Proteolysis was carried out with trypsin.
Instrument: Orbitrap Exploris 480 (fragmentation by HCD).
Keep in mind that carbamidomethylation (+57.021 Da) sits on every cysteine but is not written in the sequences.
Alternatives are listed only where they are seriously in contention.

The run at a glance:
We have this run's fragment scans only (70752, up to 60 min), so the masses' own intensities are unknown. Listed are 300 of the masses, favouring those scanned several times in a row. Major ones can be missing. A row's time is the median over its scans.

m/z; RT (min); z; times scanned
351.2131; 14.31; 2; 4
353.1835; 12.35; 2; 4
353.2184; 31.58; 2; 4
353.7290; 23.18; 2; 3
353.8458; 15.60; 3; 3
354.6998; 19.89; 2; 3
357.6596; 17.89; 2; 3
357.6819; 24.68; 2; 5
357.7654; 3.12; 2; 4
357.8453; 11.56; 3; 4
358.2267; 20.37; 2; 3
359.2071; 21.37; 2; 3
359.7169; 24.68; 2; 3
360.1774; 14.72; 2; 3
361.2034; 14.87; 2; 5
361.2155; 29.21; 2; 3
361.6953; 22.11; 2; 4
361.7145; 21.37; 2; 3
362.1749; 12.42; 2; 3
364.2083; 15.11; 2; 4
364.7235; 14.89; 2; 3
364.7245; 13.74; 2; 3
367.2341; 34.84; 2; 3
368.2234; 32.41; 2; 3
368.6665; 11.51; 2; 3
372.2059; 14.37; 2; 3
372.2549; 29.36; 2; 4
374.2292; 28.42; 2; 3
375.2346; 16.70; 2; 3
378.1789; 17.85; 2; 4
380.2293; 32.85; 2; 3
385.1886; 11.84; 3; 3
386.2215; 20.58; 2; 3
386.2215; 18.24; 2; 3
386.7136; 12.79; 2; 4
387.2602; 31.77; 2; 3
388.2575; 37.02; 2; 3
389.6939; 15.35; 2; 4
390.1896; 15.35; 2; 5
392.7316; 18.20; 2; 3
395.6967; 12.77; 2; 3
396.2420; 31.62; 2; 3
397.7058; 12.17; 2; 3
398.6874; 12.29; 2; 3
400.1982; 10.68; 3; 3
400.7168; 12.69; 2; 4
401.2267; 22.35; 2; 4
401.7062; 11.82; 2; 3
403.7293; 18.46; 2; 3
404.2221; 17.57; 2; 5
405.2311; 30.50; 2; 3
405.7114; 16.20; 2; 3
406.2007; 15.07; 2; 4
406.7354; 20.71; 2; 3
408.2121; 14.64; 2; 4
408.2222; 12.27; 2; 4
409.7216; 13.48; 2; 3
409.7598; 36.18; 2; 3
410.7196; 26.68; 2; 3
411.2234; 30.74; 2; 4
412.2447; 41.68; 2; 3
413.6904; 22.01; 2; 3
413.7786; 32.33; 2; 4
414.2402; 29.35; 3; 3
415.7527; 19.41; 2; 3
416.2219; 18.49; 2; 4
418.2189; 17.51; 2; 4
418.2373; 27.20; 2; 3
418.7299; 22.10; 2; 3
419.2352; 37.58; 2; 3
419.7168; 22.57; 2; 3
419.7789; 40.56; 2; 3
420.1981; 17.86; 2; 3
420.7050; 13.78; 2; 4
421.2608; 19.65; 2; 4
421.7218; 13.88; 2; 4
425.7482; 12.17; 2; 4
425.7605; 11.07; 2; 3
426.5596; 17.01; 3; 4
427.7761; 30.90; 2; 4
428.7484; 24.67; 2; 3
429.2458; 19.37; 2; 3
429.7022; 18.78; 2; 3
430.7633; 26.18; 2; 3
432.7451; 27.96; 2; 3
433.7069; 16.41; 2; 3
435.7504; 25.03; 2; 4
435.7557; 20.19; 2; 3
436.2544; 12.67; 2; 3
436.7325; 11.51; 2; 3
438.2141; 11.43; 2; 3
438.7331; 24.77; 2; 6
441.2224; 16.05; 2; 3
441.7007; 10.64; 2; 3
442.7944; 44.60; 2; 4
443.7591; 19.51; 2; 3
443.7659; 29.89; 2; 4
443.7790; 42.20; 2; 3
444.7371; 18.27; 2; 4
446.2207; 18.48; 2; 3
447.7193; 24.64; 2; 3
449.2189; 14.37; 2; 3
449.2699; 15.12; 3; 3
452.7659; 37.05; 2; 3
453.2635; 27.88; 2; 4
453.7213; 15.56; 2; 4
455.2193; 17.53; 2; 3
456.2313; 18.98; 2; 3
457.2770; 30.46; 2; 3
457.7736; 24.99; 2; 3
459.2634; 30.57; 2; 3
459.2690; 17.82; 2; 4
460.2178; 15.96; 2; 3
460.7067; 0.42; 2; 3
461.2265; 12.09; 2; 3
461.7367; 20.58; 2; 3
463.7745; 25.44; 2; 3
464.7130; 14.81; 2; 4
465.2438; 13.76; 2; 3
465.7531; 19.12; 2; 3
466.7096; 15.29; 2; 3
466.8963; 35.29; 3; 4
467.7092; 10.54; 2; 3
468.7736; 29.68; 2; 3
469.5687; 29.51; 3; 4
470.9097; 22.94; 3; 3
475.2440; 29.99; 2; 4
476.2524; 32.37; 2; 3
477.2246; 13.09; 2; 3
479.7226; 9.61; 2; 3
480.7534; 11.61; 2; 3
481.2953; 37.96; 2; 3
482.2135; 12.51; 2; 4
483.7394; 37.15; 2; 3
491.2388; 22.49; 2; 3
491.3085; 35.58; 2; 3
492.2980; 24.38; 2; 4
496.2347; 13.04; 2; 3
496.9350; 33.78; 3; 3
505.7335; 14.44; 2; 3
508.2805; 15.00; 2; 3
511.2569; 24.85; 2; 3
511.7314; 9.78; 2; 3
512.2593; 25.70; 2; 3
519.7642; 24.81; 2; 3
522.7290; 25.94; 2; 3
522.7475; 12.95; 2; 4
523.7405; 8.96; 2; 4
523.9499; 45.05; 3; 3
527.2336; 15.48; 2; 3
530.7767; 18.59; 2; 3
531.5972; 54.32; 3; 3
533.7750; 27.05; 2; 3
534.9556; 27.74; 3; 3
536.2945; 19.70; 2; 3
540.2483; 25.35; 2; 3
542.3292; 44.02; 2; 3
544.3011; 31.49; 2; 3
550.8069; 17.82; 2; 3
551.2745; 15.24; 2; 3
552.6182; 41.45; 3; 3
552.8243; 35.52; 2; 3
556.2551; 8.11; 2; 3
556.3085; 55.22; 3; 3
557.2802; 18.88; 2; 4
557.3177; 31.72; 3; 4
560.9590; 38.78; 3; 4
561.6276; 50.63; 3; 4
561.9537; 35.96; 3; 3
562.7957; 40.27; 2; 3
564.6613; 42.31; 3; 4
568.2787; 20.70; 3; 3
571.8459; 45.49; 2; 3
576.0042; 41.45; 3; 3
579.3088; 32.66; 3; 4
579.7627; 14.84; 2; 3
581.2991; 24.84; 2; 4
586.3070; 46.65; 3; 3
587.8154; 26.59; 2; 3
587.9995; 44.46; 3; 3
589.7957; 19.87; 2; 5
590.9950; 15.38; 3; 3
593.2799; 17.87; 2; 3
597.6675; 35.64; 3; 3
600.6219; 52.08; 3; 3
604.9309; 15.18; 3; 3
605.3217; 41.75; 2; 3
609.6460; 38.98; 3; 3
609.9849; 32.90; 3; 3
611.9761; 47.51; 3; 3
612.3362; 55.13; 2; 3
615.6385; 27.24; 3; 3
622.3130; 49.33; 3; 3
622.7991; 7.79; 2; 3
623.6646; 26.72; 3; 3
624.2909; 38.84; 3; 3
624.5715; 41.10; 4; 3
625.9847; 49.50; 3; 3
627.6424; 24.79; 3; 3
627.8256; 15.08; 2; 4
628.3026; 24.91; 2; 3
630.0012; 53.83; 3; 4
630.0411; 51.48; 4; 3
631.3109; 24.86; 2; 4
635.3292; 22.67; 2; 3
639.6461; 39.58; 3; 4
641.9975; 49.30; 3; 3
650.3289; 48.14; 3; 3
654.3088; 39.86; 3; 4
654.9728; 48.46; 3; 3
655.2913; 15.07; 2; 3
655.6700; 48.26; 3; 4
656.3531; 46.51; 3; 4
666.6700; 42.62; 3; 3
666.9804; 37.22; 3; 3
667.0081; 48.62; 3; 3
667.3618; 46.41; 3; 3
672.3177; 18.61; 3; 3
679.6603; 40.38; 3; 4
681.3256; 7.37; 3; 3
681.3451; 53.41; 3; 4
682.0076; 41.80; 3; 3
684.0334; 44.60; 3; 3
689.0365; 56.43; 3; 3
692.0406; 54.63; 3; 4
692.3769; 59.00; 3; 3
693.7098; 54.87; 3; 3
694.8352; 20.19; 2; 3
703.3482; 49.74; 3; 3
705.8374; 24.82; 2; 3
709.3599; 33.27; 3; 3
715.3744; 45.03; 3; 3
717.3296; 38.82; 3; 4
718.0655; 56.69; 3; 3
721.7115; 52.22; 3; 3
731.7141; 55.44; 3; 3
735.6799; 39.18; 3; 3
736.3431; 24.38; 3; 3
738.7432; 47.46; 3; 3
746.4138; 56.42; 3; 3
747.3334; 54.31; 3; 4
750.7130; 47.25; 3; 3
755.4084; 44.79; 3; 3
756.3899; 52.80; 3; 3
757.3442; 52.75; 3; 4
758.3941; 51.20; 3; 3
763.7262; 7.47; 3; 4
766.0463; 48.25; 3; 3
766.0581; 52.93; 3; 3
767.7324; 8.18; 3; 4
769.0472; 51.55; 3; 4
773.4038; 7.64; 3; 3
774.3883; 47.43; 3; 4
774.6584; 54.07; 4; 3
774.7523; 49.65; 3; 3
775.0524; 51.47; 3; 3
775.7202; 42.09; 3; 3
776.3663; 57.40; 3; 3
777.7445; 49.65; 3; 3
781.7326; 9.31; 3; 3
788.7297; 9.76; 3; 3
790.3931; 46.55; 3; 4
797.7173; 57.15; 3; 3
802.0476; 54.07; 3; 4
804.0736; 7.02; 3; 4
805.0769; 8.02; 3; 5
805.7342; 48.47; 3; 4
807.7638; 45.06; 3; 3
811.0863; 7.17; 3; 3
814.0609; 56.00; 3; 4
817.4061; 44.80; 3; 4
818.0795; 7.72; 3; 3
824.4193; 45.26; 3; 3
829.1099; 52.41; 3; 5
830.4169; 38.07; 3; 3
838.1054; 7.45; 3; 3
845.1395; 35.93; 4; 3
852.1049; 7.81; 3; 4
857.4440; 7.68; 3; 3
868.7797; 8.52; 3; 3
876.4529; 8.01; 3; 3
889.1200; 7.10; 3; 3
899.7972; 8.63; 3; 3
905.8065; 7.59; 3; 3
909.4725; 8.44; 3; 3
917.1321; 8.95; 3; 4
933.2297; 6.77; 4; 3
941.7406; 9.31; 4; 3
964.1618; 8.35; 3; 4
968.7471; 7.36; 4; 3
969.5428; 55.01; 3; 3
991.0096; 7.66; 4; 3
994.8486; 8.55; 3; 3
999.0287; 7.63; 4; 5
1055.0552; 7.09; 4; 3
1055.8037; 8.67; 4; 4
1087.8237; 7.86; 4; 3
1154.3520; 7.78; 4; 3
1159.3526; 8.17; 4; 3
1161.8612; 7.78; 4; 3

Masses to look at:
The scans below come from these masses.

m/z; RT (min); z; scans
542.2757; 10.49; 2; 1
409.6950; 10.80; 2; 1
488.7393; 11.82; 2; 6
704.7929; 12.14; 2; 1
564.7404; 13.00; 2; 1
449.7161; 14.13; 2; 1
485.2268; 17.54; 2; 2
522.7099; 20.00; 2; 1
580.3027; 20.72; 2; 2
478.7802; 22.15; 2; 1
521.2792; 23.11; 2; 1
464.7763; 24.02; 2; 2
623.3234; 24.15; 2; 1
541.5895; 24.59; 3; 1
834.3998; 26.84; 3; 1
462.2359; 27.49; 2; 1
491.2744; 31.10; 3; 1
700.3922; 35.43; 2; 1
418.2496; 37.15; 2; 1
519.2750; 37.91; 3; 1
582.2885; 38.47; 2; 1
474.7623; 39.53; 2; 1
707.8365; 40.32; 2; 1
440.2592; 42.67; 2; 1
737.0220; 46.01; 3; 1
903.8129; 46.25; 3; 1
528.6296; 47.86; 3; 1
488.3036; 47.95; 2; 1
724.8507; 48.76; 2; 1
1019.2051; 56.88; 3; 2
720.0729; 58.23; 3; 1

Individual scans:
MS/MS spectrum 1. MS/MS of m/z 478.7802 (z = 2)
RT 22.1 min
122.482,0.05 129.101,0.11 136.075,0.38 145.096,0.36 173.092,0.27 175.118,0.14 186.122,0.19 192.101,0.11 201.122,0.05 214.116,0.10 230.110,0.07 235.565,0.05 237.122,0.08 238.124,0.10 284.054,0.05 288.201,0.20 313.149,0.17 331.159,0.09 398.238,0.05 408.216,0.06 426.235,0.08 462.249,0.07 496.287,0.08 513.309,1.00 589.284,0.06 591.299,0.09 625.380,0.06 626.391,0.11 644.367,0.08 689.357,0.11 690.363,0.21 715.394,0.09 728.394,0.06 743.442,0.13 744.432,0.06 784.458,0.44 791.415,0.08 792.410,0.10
Interpreted peaks: y1 (175.118), y5 (513.309), y6 (626.391), y8 (784.458), b2 (173.092), b3 (230.110), b4 (331.159), y5-NH3 (496.287), b4-H2O (313.149), b5-H2O (426.235), a2 (145.096)
Leading candidate: TAGTIPIAGR (99%)

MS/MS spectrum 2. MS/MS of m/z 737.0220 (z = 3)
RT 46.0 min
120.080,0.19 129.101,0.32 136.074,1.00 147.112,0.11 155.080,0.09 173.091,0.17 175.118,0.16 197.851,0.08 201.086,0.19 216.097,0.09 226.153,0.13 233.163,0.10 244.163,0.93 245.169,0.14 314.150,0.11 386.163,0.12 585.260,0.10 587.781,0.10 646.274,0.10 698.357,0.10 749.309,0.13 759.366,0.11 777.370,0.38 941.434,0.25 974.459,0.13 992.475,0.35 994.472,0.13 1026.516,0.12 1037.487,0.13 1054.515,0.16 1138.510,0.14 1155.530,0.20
Interpreted peaks: y1 (147.112), y2 (244.163), b2 (201.086), b4 (386.163), b6 (585.260), b7 (698.357), b9 (941.434), b10 (1054.515), y1-H2O (129.101), y2-H2O (226.153), y9-NH3 (974.459), b10-NH3 (1037.487), a2 (173.091), a10 (1026.516), Imm-Y (136.074)
Leading candidate: AEGQQALDQLYTQ(deam)LSAMDPK at M+1 (75%) or AEGQQALDQLYTQLSAMDPK at M+2 (15%) or another sequence or form (10%)
The 1 Da shift has two readings: isotope or deamidation.

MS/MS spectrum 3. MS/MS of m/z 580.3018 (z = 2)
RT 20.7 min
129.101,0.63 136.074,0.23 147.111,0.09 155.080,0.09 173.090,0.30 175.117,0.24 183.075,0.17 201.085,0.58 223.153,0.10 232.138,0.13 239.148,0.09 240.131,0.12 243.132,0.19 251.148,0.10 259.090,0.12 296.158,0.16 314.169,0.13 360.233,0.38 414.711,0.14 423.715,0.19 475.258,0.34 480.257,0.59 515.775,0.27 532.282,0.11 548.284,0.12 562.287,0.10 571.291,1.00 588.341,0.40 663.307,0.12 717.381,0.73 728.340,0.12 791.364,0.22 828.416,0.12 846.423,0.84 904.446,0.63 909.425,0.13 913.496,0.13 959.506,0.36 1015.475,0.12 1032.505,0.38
Interpreted peaks: y1 (175.117), y2 (232.138), y3 (360.233), y4 (475.258), y5 (588.341), y6 (717.381), y7 (846.423), y7^2 (423.715), y8 (959.506), y8^2 (480.257), y9^2 (515.775), b2 (201.085), b3 (314.169), y7-H2O (828.416), y7-H2O^2 (414.711), b2-H2O (183.075), b3-H2O (296.158), a2 (173.090), p-H2O^2 (571.291), int. LE (243.132), int. EE (259.090)
Leading candidate: EALEELDKGR (99%)

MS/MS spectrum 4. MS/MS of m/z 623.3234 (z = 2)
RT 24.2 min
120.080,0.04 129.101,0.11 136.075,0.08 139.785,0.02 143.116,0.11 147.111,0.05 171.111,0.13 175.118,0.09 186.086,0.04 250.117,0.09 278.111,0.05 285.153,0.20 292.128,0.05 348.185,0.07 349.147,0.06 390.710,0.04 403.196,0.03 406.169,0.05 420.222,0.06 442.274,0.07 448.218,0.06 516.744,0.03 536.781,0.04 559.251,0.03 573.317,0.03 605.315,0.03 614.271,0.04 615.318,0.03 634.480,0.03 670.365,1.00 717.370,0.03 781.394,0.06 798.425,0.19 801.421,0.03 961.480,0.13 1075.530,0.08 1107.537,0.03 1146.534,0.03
Interpreted peaks: y1 (175.118), y4 (442.274), y5 (573.317), y6 (670.365), y7 (798.425), y8 (961.480), y9 (1075.530), b2 (171.111), b3 (285.153), b4 (448.218), y7-NH3 (781.394), b5-NH3 (559.251), a2 (143.116), a4 (420.222), int. AN (186.086), int. NY-CO (250.117), int. NY (278.111), int. YQ (292.128), int. ANY (349.147), int. NYQ (406.169), Imm-Y (136.075)
Leading candidate: VANYQPMPVAR (99%)

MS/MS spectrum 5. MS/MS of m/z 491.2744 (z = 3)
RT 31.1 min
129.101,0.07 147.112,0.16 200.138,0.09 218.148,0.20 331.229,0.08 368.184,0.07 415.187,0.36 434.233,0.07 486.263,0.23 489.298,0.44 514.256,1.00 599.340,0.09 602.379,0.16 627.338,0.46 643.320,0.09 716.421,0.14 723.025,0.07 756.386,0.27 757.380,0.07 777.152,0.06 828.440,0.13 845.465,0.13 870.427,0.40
Interpreted peaks: y1 (147.112), y2 (218.148), y3 (331.229), y5 (489.298), y6 (602.379), y7 (716.421), y8 (845.465), b3 (415.187), b4 (514.256), b5 (627.338), b6 (756.386), b7 (870.427), y1-H2O (129.101), y2-H2O (200.138), y8-NH3 (828.440), a4 (486.263), a5 (599.340)
Leading candidate: REEVIENLGTIAK (99%)

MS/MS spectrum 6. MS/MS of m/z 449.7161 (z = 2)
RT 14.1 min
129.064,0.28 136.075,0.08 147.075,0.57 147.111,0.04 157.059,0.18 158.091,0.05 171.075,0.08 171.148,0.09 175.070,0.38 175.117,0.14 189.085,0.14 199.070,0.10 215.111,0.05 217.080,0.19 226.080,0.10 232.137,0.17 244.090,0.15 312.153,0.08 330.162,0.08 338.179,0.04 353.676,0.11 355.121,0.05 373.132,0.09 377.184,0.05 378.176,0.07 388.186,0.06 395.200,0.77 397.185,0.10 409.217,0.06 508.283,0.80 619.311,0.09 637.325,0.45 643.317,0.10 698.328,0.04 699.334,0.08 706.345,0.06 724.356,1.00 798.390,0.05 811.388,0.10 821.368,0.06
Interpreted peaks: y1 (175.117), y2 (232.137), y3 (395.200), y4 (508.283), y5 (637.325), y6 (724.356), y7 (811.388), b2 (175.070), y1-NH3 (158.091), y2-NH3 (215.111), y3-NH3 (378.176), y5-H2O (619.311), y6-H2O (706.345), y6-H2O^2 (353.676), b2-H2O (157.059), b3-H2O (244.090), b4-H2O (373.132), a2 (147.075), int. SE-CO (189.085), int. SE-H2O (199.070), int. SE (217.080), int. SEI-H2O (312.153), int. SEI (330.162), Imm-Y (136.075)
Leading candidate: SSSEIYGR (99%)

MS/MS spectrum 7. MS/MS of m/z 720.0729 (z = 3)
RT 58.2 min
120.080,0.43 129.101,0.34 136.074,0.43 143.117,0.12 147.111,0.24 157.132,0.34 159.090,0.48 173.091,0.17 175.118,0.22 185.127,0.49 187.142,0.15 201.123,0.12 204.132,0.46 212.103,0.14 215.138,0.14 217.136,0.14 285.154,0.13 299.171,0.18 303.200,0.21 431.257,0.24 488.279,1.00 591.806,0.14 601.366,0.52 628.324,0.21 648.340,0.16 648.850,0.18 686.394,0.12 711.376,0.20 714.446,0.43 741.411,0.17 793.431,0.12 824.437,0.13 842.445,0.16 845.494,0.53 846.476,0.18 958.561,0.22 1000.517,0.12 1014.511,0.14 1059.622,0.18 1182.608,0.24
Interpreted peaks: y1 (147.111), y2 (204.132), y3 (303.200), y5 (431.257), y6 (488.279), y7 (601.366), y8 (714.446), y9 (845.494), y10 (958.561), y11 (1059.622), b2 (185.127), b7 (628.324), b8 (741.411), b9 (842.445), y1-H2O (129.101), b9-H2O (824.437), b12-H2O (1182.608), a2 (157.132), int. TA (173.091), int. IT-CO (187.142), int. IT (215.138), int. GGAV (285.154), int. LGGA (299.171), Imm-W (159.090)
Leading candidate: LAVGDTAITWATLMLLGGAVGK (99%)

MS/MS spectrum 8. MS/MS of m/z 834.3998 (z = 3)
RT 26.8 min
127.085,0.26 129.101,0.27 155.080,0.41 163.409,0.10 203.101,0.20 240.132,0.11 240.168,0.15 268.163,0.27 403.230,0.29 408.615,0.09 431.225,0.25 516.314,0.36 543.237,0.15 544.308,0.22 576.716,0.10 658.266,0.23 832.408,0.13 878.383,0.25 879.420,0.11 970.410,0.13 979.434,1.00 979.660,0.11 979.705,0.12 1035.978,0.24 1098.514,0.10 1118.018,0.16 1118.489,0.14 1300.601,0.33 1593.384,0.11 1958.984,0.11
Interpreted peaks: y2 (203.101), y8 (832.408), y12 (1300.601), y18^2 (979.434), y19^2 (1035.978), b2 (155.080), b3 (268.163), b4 (431.225), b5 (544.308), a2 (127.085), a3 (240.168), a4 (403.230), a5 (516.314), int. PDDSK (543.237), int. PDDSKD (658.266)
Leading candidate: GPLYLPDDSKDPNEQAQSSQKPS (90%)

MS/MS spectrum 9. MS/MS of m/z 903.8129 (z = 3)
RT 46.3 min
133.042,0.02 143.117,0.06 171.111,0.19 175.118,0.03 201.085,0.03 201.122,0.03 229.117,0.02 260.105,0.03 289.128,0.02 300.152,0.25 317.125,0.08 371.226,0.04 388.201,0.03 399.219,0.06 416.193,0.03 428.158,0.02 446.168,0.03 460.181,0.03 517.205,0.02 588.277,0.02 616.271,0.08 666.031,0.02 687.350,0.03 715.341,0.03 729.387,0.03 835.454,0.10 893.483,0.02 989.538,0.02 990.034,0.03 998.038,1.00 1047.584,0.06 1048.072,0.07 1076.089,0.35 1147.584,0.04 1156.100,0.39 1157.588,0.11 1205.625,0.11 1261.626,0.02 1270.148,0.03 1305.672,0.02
Interpreted peaks: y1 (175.118), y13^2 (729.387), y15^2 (835.454), y18^2 (998.038), y19^2 (1047.584), y20^2 (1076.089), y21^2 (1156.100), y22^2 (1205.625), y23^2 (1270.148), y24^2 (1305.672), b2 (171.111), b3 (300.152), b4 (399.219), b6 (616.271), b7 (715.341), y18-NH3^2 (989.538), y21-NH3^2 (1147.584), y23-NH3^2 (1261.626), a2 (143.117), a4 (371.226), a6 (588.277), int. AE (201.085), int. EV-CO (201.122), int. EV (229.117), int. VC (260.105), int. VCG (317.125), int. VCGV (416.193), int. EVCG (446.168), int. AEVC (460.181), Imm-C(cam) (133.042), y18-NH3^2 13C (990.034)
Leading candidate: VAEVCGVPIDLVSTGPDRNETIVLR (90%)

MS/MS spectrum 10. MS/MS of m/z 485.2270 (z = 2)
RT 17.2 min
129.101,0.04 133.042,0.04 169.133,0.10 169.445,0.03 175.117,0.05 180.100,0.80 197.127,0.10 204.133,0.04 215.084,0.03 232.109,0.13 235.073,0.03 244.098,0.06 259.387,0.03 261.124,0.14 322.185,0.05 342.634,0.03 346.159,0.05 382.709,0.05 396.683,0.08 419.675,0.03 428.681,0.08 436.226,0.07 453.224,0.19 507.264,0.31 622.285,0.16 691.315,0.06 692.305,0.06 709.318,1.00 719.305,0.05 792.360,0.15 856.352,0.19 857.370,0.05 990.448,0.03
Interpreted peaks: y1 (175.117), y2 (322.185), y3 (436.226), y4 (507.264), y5 (622.285), y6 (709.318), y7 (856.352), y7^2 (428.681), b2 (261.124), y6-H2O (691.315), y6-H2O^2 (346.159), y7-CH4SO (792.360), y7-CH4SO^2 (396.683), y7-H2O^2 (419.675), b2-CH4SO (197.127), p-CH4SO^2 (453.224), int. M(ox)S (235.073)
Leading candidate: LM(ox)SDANFR (99%)

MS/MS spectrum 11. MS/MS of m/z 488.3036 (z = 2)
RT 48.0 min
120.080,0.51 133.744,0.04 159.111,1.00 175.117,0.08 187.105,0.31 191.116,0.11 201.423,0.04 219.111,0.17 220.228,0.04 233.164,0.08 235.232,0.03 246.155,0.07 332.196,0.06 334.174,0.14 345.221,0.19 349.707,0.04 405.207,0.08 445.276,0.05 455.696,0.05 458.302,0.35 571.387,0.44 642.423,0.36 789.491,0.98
Interpreted peaks: y1 (175.117), y2 (246.155), y3 (345.221), y4 (458.302), y5 (571.387), y6 (642.423), y7 (789.491), b2 (187.105), b3 (334.174), b4 (405.207), a2 (159.111), int. FA-CO (191.116), int. FA (219.111), int. FAL (332.196), int. FALL (445.276), Imm-F (120.080)
Leading candidate: SVFALLVAR (99%)

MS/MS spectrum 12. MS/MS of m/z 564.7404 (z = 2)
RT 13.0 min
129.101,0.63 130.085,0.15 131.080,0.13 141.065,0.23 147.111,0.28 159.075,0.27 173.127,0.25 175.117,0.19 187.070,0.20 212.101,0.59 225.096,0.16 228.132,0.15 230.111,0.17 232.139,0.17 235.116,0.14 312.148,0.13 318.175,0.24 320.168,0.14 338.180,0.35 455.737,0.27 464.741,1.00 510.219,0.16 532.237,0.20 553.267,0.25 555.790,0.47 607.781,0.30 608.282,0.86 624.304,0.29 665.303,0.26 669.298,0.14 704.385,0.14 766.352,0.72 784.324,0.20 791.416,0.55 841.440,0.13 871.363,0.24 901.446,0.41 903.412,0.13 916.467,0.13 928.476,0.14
Interpreted peaks: y1 (175.117), y2 (338.180), y5 (553.267), y6 (624.304), y8 (871.363), b2 (187.070), y2-H2O (320.168), a2 (159.075), a3 (230.111)
Leading candidate: ADASCAGTGYR (99%)

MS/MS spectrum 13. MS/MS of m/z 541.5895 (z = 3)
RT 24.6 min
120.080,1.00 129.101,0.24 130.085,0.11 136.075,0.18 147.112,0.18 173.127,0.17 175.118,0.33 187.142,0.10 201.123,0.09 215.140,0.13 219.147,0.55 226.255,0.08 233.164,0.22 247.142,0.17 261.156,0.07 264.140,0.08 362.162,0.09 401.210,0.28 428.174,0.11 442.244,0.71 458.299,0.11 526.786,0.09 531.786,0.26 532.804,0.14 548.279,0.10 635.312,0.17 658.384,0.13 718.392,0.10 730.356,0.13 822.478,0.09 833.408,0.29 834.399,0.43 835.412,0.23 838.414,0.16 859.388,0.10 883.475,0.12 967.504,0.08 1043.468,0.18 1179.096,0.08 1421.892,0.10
Interpreted peaks: y1 (175.118), y3 (401.210), y4 (548.279), y5 (635.312), b6 (730.356), b7 (859.388), Imm-F (120.080)
Leading candidate: KTEELEEESFPER (95%)

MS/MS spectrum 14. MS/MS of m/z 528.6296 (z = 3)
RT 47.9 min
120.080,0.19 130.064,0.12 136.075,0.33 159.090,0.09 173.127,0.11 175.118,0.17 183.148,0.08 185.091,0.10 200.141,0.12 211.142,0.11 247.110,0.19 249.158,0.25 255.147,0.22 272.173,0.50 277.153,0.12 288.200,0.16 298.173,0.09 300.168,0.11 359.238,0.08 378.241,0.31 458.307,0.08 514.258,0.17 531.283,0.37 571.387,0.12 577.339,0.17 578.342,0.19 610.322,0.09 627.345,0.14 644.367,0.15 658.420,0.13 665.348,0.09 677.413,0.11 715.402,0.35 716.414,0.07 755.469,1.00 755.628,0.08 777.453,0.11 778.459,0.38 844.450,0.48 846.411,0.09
Interpreted peaks: y1 (175.118), y2 (288.200), y4 (531.283), y5 (644.367), y6 (715.402), y7 (844.450), b5 (514.258), b6 (627.345), b6-NH3 (610.322)
Leading candidate: VANTQLIEALNEIR (99%)

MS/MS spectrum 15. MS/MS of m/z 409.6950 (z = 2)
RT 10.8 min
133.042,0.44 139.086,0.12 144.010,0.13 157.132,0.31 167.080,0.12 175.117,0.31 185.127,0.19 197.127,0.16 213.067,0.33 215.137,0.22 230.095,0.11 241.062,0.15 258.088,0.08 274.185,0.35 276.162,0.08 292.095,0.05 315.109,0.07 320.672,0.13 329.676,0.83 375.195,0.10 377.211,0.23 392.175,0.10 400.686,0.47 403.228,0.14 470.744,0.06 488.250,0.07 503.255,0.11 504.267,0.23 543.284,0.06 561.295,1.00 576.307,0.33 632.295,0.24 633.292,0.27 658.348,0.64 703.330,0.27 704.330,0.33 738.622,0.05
Interpreted peaks: y1 (175.117), y2 (274.185), y3 (403.228), y5 (561.295), y6 (658.348), y6^2 (329.676), b2 (258.088), b3 (315.109), y5-H2O (543.284), y6-H2O^2 (320.672), a1 (133.042), a2 (230.095), p-H2O^2 (400.686)
Leading candidate: CPGTEVR (99%)

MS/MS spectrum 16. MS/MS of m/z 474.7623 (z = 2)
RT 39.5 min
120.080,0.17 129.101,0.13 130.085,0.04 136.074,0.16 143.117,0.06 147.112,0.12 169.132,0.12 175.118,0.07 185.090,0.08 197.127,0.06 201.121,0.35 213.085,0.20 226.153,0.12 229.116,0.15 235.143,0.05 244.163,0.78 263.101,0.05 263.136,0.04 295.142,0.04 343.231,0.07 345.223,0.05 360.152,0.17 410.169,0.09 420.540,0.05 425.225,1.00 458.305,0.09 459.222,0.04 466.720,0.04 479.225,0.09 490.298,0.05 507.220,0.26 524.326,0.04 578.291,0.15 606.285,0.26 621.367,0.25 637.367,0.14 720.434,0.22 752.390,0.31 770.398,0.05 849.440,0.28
Interpreted peaks: y1 (147.112), y2 (244.163), y3 (343.231), y4 (490.298), y5 (637.367), y6 (752.390), y7 (849.440), y7^2 (425.225), b2 (197.127), b4 (459.222), b5 (606.285), y1-H2O (129.101), y1-NH3 (130.085), y2-H2O (226.153), a2 (169.132), a5 (578.291), int. PD-CO (185.090), int. PD (213.085), int. DF (263.101), int. FF (295.142), int. PDF (360.152), int. DFF (410.169), int. PDFF (507.220), Imm-F (120.080)
Leading candidate: VPDFFVPK (99%)

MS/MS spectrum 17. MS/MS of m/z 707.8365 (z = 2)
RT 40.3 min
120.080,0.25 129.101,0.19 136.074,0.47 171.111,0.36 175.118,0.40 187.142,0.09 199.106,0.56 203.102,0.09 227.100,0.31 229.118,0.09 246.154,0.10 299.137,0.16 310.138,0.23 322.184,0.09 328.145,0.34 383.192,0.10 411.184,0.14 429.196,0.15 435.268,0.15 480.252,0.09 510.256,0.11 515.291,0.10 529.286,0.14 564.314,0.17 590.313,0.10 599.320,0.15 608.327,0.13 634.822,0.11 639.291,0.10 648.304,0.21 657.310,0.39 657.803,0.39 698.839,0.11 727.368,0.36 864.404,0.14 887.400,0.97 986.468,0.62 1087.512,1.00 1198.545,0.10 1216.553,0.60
Interpreted peaks: y1 (175.118), y2 (322.184), y3 (435.268), y4 (564.314), y5 (727.368), y6 (887.400), y7 (986.468), y8 (1087.512), y9 (1216.553), y10^2 (657.310), b2 (199.106), b3 (328.145), b4 (429.196), y9-H2O (1198.545), y10-H2O^2 (648.304), b3-H2O (310.138), b4-H2O (411.184), b5-H2O (510.256), a2 (171.111), int. PE (227.100), Imm-F (120.080), Imm-Y (136.074)
Leading candidate: TPETVCYEIFR (99%)

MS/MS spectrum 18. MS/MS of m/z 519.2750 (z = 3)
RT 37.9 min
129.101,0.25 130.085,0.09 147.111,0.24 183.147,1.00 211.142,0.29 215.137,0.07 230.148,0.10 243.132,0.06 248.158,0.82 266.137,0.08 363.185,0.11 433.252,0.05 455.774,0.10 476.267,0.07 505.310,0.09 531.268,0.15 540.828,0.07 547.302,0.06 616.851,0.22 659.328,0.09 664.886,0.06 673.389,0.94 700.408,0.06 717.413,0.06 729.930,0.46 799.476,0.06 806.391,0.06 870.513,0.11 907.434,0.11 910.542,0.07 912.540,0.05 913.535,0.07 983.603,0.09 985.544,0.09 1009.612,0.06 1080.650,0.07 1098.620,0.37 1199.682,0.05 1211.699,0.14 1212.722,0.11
Interpreted peaks: y4 (531.268), y4^2 (266.137), y6 (659.328), y7 (806.391), y8 (907.434), b2 (243.132), a2 (215.137)
Leading candidate: IEIGHVTFGAPMQR (90%)

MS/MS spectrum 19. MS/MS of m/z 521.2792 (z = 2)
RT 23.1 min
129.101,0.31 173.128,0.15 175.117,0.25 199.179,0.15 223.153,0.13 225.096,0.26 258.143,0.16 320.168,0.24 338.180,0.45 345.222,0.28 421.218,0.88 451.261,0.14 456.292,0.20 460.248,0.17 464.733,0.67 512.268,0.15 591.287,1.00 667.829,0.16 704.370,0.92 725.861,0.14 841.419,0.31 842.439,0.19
Interpreted peaks: y1 (175.117), y3 (345.222), y4 (460.248), y5 (591.287), y6 (704.370), y7^2 (421.218), y8^2 (464.733), b3 (338.180), b4 (451.261), b3-H2O (320.168), a2 (173.128), p-H2O^2 (512.268), int. SH (225.096)
Leading candidate: LSHLMDVAR (99%)

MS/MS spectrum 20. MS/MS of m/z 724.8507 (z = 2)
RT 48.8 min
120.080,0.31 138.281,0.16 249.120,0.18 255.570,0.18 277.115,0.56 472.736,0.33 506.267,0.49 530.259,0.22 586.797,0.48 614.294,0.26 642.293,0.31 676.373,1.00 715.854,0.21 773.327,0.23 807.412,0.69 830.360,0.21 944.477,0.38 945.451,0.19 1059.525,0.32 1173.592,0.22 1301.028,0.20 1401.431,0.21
Interpreted peaks: y4 (506.267), y6 (676.373), y7 (807.412), y8 (944.477), y8^2 (472.736), y9 (1059.525), y9^2 (530.259), y10^2 (586.797), b2 (277.115), b5 (642.293), b6 (773.327), b7 (830.360), a2 (249.120), a5 (614.294), p-H2O^2 (715.854), Imm-F (120.080)
Leading candidate: FELDHMGLPFSR (99%)

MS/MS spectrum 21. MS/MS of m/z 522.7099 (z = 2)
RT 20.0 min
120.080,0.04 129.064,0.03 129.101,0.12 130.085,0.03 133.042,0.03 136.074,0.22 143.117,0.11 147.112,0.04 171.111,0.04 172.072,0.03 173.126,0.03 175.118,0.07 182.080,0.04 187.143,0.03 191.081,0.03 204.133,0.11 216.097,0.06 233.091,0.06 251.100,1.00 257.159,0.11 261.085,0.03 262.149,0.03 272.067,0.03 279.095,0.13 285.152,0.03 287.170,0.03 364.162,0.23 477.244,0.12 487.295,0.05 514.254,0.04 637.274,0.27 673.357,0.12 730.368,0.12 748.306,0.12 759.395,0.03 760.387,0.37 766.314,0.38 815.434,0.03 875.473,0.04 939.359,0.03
Interpreted peaks: y1 (147.112), y2 (204.133), y3 (364.162), y4 (477.244), y5 (637.274), y6 (766.314), b2 (279.095), y1-H2O (129.101), y1-NH3 (130.085), y6-H2O (748.306), b2-H2O (261.085), a2 (251.100), Imm-C(cam) (133.042), Imm-Y (136.074)
Leading candidate: DYECLCGK (99%)

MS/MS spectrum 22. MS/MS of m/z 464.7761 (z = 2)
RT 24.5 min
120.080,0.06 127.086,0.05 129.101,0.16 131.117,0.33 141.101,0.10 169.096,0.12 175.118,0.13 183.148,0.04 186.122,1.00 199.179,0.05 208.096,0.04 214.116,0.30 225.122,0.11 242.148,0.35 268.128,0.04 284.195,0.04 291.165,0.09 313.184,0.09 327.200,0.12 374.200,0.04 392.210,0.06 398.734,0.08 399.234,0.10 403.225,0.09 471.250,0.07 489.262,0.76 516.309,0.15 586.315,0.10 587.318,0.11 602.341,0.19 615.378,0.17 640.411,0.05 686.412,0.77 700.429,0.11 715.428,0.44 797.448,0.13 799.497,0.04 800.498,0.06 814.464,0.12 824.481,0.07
Interpreted peaks: y3 (291.165), y4 (392.210), y5 (489.262), y6 (602.341), y7 (715.428), b2 (214.116), b3 (327.200), y1-H2O (129.101), y4-H2O (374.200), y5-H2O (471.250), a2 (186.122)
Leading candidate: NVLLPTSGK (99%)

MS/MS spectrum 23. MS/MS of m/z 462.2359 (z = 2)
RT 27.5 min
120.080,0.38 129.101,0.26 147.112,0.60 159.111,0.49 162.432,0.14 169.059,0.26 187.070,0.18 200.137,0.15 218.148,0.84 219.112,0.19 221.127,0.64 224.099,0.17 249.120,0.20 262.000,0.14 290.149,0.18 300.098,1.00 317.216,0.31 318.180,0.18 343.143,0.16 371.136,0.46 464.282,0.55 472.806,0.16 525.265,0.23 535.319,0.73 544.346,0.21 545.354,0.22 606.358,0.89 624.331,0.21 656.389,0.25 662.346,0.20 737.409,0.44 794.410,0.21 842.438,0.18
Interpreted peaks: y1 (147.112), y2 (218.148), y3 (317.216), y4 (464.282), y5 (535.319), y6 (606.358), y8 (794.410), b2 (187.070), y1-H2O (129.101), y2-H2O (200.137), b2-H2O (169.059), b3-H2O (300.098), b4-H2O (371.136), int. AF (219.112), int. AAF (290.149), int. AFV (318.180), Imm-F (120.080)
Leading candidate: EGMAAFVAK (99%)

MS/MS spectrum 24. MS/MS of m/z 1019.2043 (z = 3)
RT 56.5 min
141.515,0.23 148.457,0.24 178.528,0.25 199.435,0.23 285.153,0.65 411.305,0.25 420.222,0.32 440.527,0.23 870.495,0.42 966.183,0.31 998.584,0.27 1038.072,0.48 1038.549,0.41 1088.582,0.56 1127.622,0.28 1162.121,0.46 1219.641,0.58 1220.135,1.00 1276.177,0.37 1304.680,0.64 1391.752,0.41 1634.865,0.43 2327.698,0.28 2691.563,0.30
Interpreted peaks: y8 (870.495), y9 (998.584), y10 (1127.622), y12 (1391.752), y19^2 (1038.072), y20^2 (1088.582), y21^2 (1162.121), y22^2 (1219.641), y23^2 (1276.177), y24^2 (1304.680), b3 (285.153), y22^2 13C (1220.135)
Leading candidate: GLNYGLDFTGGTLIELTYEKPADVTLVR (90%)

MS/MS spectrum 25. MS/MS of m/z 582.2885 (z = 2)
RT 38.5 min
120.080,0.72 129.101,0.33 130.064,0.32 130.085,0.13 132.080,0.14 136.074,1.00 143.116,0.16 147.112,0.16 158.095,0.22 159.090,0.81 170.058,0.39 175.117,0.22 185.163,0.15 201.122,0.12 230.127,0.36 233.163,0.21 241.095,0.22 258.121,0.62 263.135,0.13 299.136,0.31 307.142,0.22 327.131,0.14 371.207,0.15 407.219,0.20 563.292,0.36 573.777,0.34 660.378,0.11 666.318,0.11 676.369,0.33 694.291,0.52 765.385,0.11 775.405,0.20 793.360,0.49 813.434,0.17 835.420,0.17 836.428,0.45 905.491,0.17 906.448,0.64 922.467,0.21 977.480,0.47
Interpreted peaks: y1 (147.112), y2 (307.142), y5 (694.291), y6 (793.360), y7 (906.448), y8 (977.480), b2 (258.121), b3 (371.207), y1-H2O (129.101), y1-NH3 (130.085), a2 (230.127), p-NH3^2 (573.777), Imm-W (159.090)
Leading candidate: WALVCNLCK (99%)

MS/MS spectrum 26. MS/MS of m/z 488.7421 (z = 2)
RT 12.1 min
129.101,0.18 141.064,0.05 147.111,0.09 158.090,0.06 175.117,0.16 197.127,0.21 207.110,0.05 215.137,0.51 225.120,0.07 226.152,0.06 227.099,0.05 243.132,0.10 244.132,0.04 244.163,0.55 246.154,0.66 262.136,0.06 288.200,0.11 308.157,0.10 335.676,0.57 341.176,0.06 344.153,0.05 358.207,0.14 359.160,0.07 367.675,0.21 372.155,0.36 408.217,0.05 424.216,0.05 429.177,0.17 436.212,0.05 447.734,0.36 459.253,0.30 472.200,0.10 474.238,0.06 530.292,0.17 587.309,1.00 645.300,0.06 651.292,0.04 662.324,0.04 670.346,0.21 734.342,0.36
Interpreted peaks: y1 (147.111), y2 (244.163), y3 (358.207), y4 (459.253), y5 (530.292), y6 (587.309), y7 (734.342), y7^2 (367.675), y8^2 (424.216), b2 (243.132), y1-H2O (129.101), y2-H2O (226.152), y3-NH3 (341.176), y7-CH4SO (670.346), y7-CH4SO^2 (335.676), y7-NH3^2 (359.160), b2-H2O (225.120), b3-H2O (372.155), b4-H2O (429.177), a2 (215.137), int. GATN (344.153)
Leading candidate: ELM(ox)GATNPK (99%)

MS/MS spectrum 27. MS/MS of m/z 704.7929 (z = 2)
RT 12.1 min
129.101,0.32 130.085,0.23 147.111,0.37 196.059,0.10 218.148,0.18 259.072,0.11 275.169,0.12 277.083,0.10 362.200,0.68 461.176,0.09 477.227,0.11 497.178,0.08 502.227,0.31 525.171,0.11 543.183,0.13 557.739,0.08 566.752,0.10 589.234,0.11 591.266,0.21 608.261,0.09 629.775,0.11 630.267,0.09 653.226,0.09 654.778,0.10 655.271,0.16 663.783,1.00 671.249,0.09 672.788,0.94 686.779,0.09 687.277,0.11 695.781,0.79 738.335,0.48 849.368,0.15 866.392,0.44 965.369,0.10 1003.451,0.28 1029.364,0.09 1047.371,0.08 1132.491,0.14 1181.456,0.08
Interpreted peaks: y1 (147.111), y2 (218.148), y3 (275.169), y4 (362.200), y5 (477.227), y6 (591.266), y7 (738.335), y8 (866.392), y9 (1003.451), y9^2 (502.227), y10 (1132.491), y10^2 (566.752), b2 (277.083), b4 (543.183), b8 (1047.371), y1-H2O (129.101), y1-NH3 (130.085), y8-NH3 (849.368), y10-H2O^2 (557.739), b2-H2O (259.072), b4-H2O (525.171), b5-H2O (653.226), b8-H2O (1029.364), p-CH4SO^2 (672.788), p-H2O^2 (695.781)
Leading candidate: EM(ox)EHQFNDSGAK (99%)

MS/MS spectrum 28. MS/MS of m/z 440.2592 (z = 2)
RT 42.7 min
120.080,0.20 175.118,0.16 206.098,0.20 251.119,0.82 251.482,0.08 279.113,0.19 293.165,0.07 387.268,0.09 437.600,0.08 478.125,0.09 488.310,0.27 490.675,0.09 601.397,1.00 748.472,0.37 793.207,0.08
Interpreted peaks: y1 (175.118), y3 (387.268), y4 (488.310), y5 (601.397), y6 (748.472), b2 (279.113), a2 (251.119), Imm-F (120.080)
Leading candidate: MFLTVLR (99%)

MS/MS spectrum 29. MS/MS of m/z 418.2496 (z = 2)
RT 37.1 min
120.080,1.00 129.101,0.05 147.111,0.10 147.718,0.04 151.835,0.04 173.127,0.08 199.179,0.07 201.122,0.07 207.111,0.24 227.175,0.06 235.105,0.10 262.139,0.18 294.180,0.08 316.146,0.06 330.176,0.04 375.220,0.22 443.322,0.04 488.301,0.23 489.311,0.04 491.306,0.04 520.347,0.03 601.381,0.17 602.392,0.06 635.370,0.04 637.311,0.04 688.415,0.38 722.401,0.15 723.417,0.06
Interpreted peaks: y1 (147.111), y2 (262.139), y3 (375.220), y4 (488.301), y5 (601.381), y6 (688.415), b2 (235.105), y1-H2O (129.101), b3-H2O (330.176), a2 (207.111), int. SI-CO (173.127), int. II-CO (199.179), int. SI (201.122), int. II (227.175), Imm-F (120.080)
Leading candidate: FSIILDK (99%)

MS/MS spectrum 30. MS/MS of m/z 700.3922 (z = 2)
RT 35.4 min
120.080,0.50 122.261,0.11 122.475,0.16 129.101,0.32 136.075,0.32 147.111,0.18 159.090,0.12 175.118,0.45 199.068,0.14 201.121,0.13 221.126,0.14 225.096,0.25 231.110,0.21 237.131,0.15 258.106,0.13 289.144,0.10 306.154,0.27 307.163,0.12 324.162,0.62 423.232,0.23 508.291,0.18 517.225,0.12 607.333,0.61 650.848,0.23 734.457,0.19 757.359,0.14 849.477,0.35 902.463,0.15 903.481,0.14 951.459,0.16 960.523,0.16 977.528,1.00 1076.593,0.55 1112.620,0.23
Interpreted peaks: y1 (175.118), y4 (508.291), y6 (734.457), y7 (849.477), y8 (977.528), y9 (1076.593), y10^2 (607.333), y11^2 (650.848), b3 (324.162), b4 (423.232), y8-NH3 (960.523), b3-H2O (306.154), int. SH (225.096), int. HV (237.131), Imm-Y (136.075)
Leading candidate: VSHVQDLIAVYR (90%)

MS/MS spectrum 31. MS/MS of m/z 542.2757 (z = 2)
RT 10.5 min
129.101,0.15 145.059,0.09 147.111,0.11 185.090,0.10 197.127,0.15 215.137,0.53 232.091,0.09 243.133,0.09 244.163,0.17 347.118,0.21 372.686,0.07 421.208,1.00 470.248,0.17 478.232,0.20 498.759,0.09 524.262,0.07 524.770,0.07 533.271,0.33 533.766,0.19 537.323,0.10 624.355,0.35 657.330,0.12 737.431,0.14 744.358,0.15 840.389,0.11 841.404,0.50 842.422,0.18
Interpreted peaks: y1 (147.111), y2 (244.163), y4 (537.323), y5 (624.355), y6 (737.431), y8^2 (470.248), y9^2 (498.759), b2 (145.059), b3 (232.091), b4 (347.118), b8 (840.389), y1-H2O (129.101), p-H2O^2 (533.271), p-NH3^2 (533.766)
Leading candidate: SGSDLSHRPK (90%)

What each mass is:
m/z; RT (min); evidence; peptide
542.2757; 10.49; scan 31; SGSDLSHRPK
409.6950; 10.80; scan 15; CPGTEVR
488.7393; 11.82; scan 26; ELM(ox)GATNPK
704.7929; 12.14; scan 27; EM(ox)EHQFNDSGAK
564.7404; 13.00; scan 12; ADASCAGTGYR
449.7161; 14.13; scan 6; SSSEIYGR
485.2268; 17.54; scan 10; LM(ox)SDANFR
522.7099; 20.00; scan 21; DYECLCGK
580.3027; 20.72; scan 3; EALEELDKGR
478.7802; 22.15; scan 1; TAGTIPIAGR
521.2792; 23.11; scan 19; LSHLMDVAR
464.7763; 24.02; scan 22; NVLLPTSGK
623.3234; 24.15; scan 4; VANYQPMPVAR
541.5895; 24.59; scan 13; KTEELEEESFPER
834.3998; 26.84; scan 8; GPLYLPDDSKDPNEQAQSSQKPS
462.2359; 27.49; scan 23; EGMAAFVAK
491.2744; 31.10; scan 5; REEVIENLGTIAK
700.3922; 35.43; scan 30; VSHVQDLIAVYR
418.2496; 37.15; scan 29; FSIILDK
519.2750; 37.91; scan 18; IEIGHVTFGAPMQR
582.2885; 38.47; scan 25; WALVCNLCK
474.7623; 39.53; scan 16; VPDFFVPK
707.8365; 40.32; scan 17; TPETVCYEIFR
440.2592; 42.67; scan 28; MFLTVLR
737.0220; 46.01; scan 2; AEGQQALDQLYTQ(deam)LSAMDPK at M+1 (uncertain)
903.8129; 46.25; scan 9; VAEVCGVPIDLVSTGPDRNETIVLR
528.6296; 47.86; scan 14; VANTQLIEALNEIR
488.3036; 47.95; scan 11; SVFALLVAR
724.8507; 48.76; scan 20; FELDHMGLPFSR
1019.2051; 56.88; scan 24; GLNYGLDFTGGTLIELTYEKPADVTLVR
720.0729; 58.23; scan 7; LAVGDTAITWATLMLLGGAVGK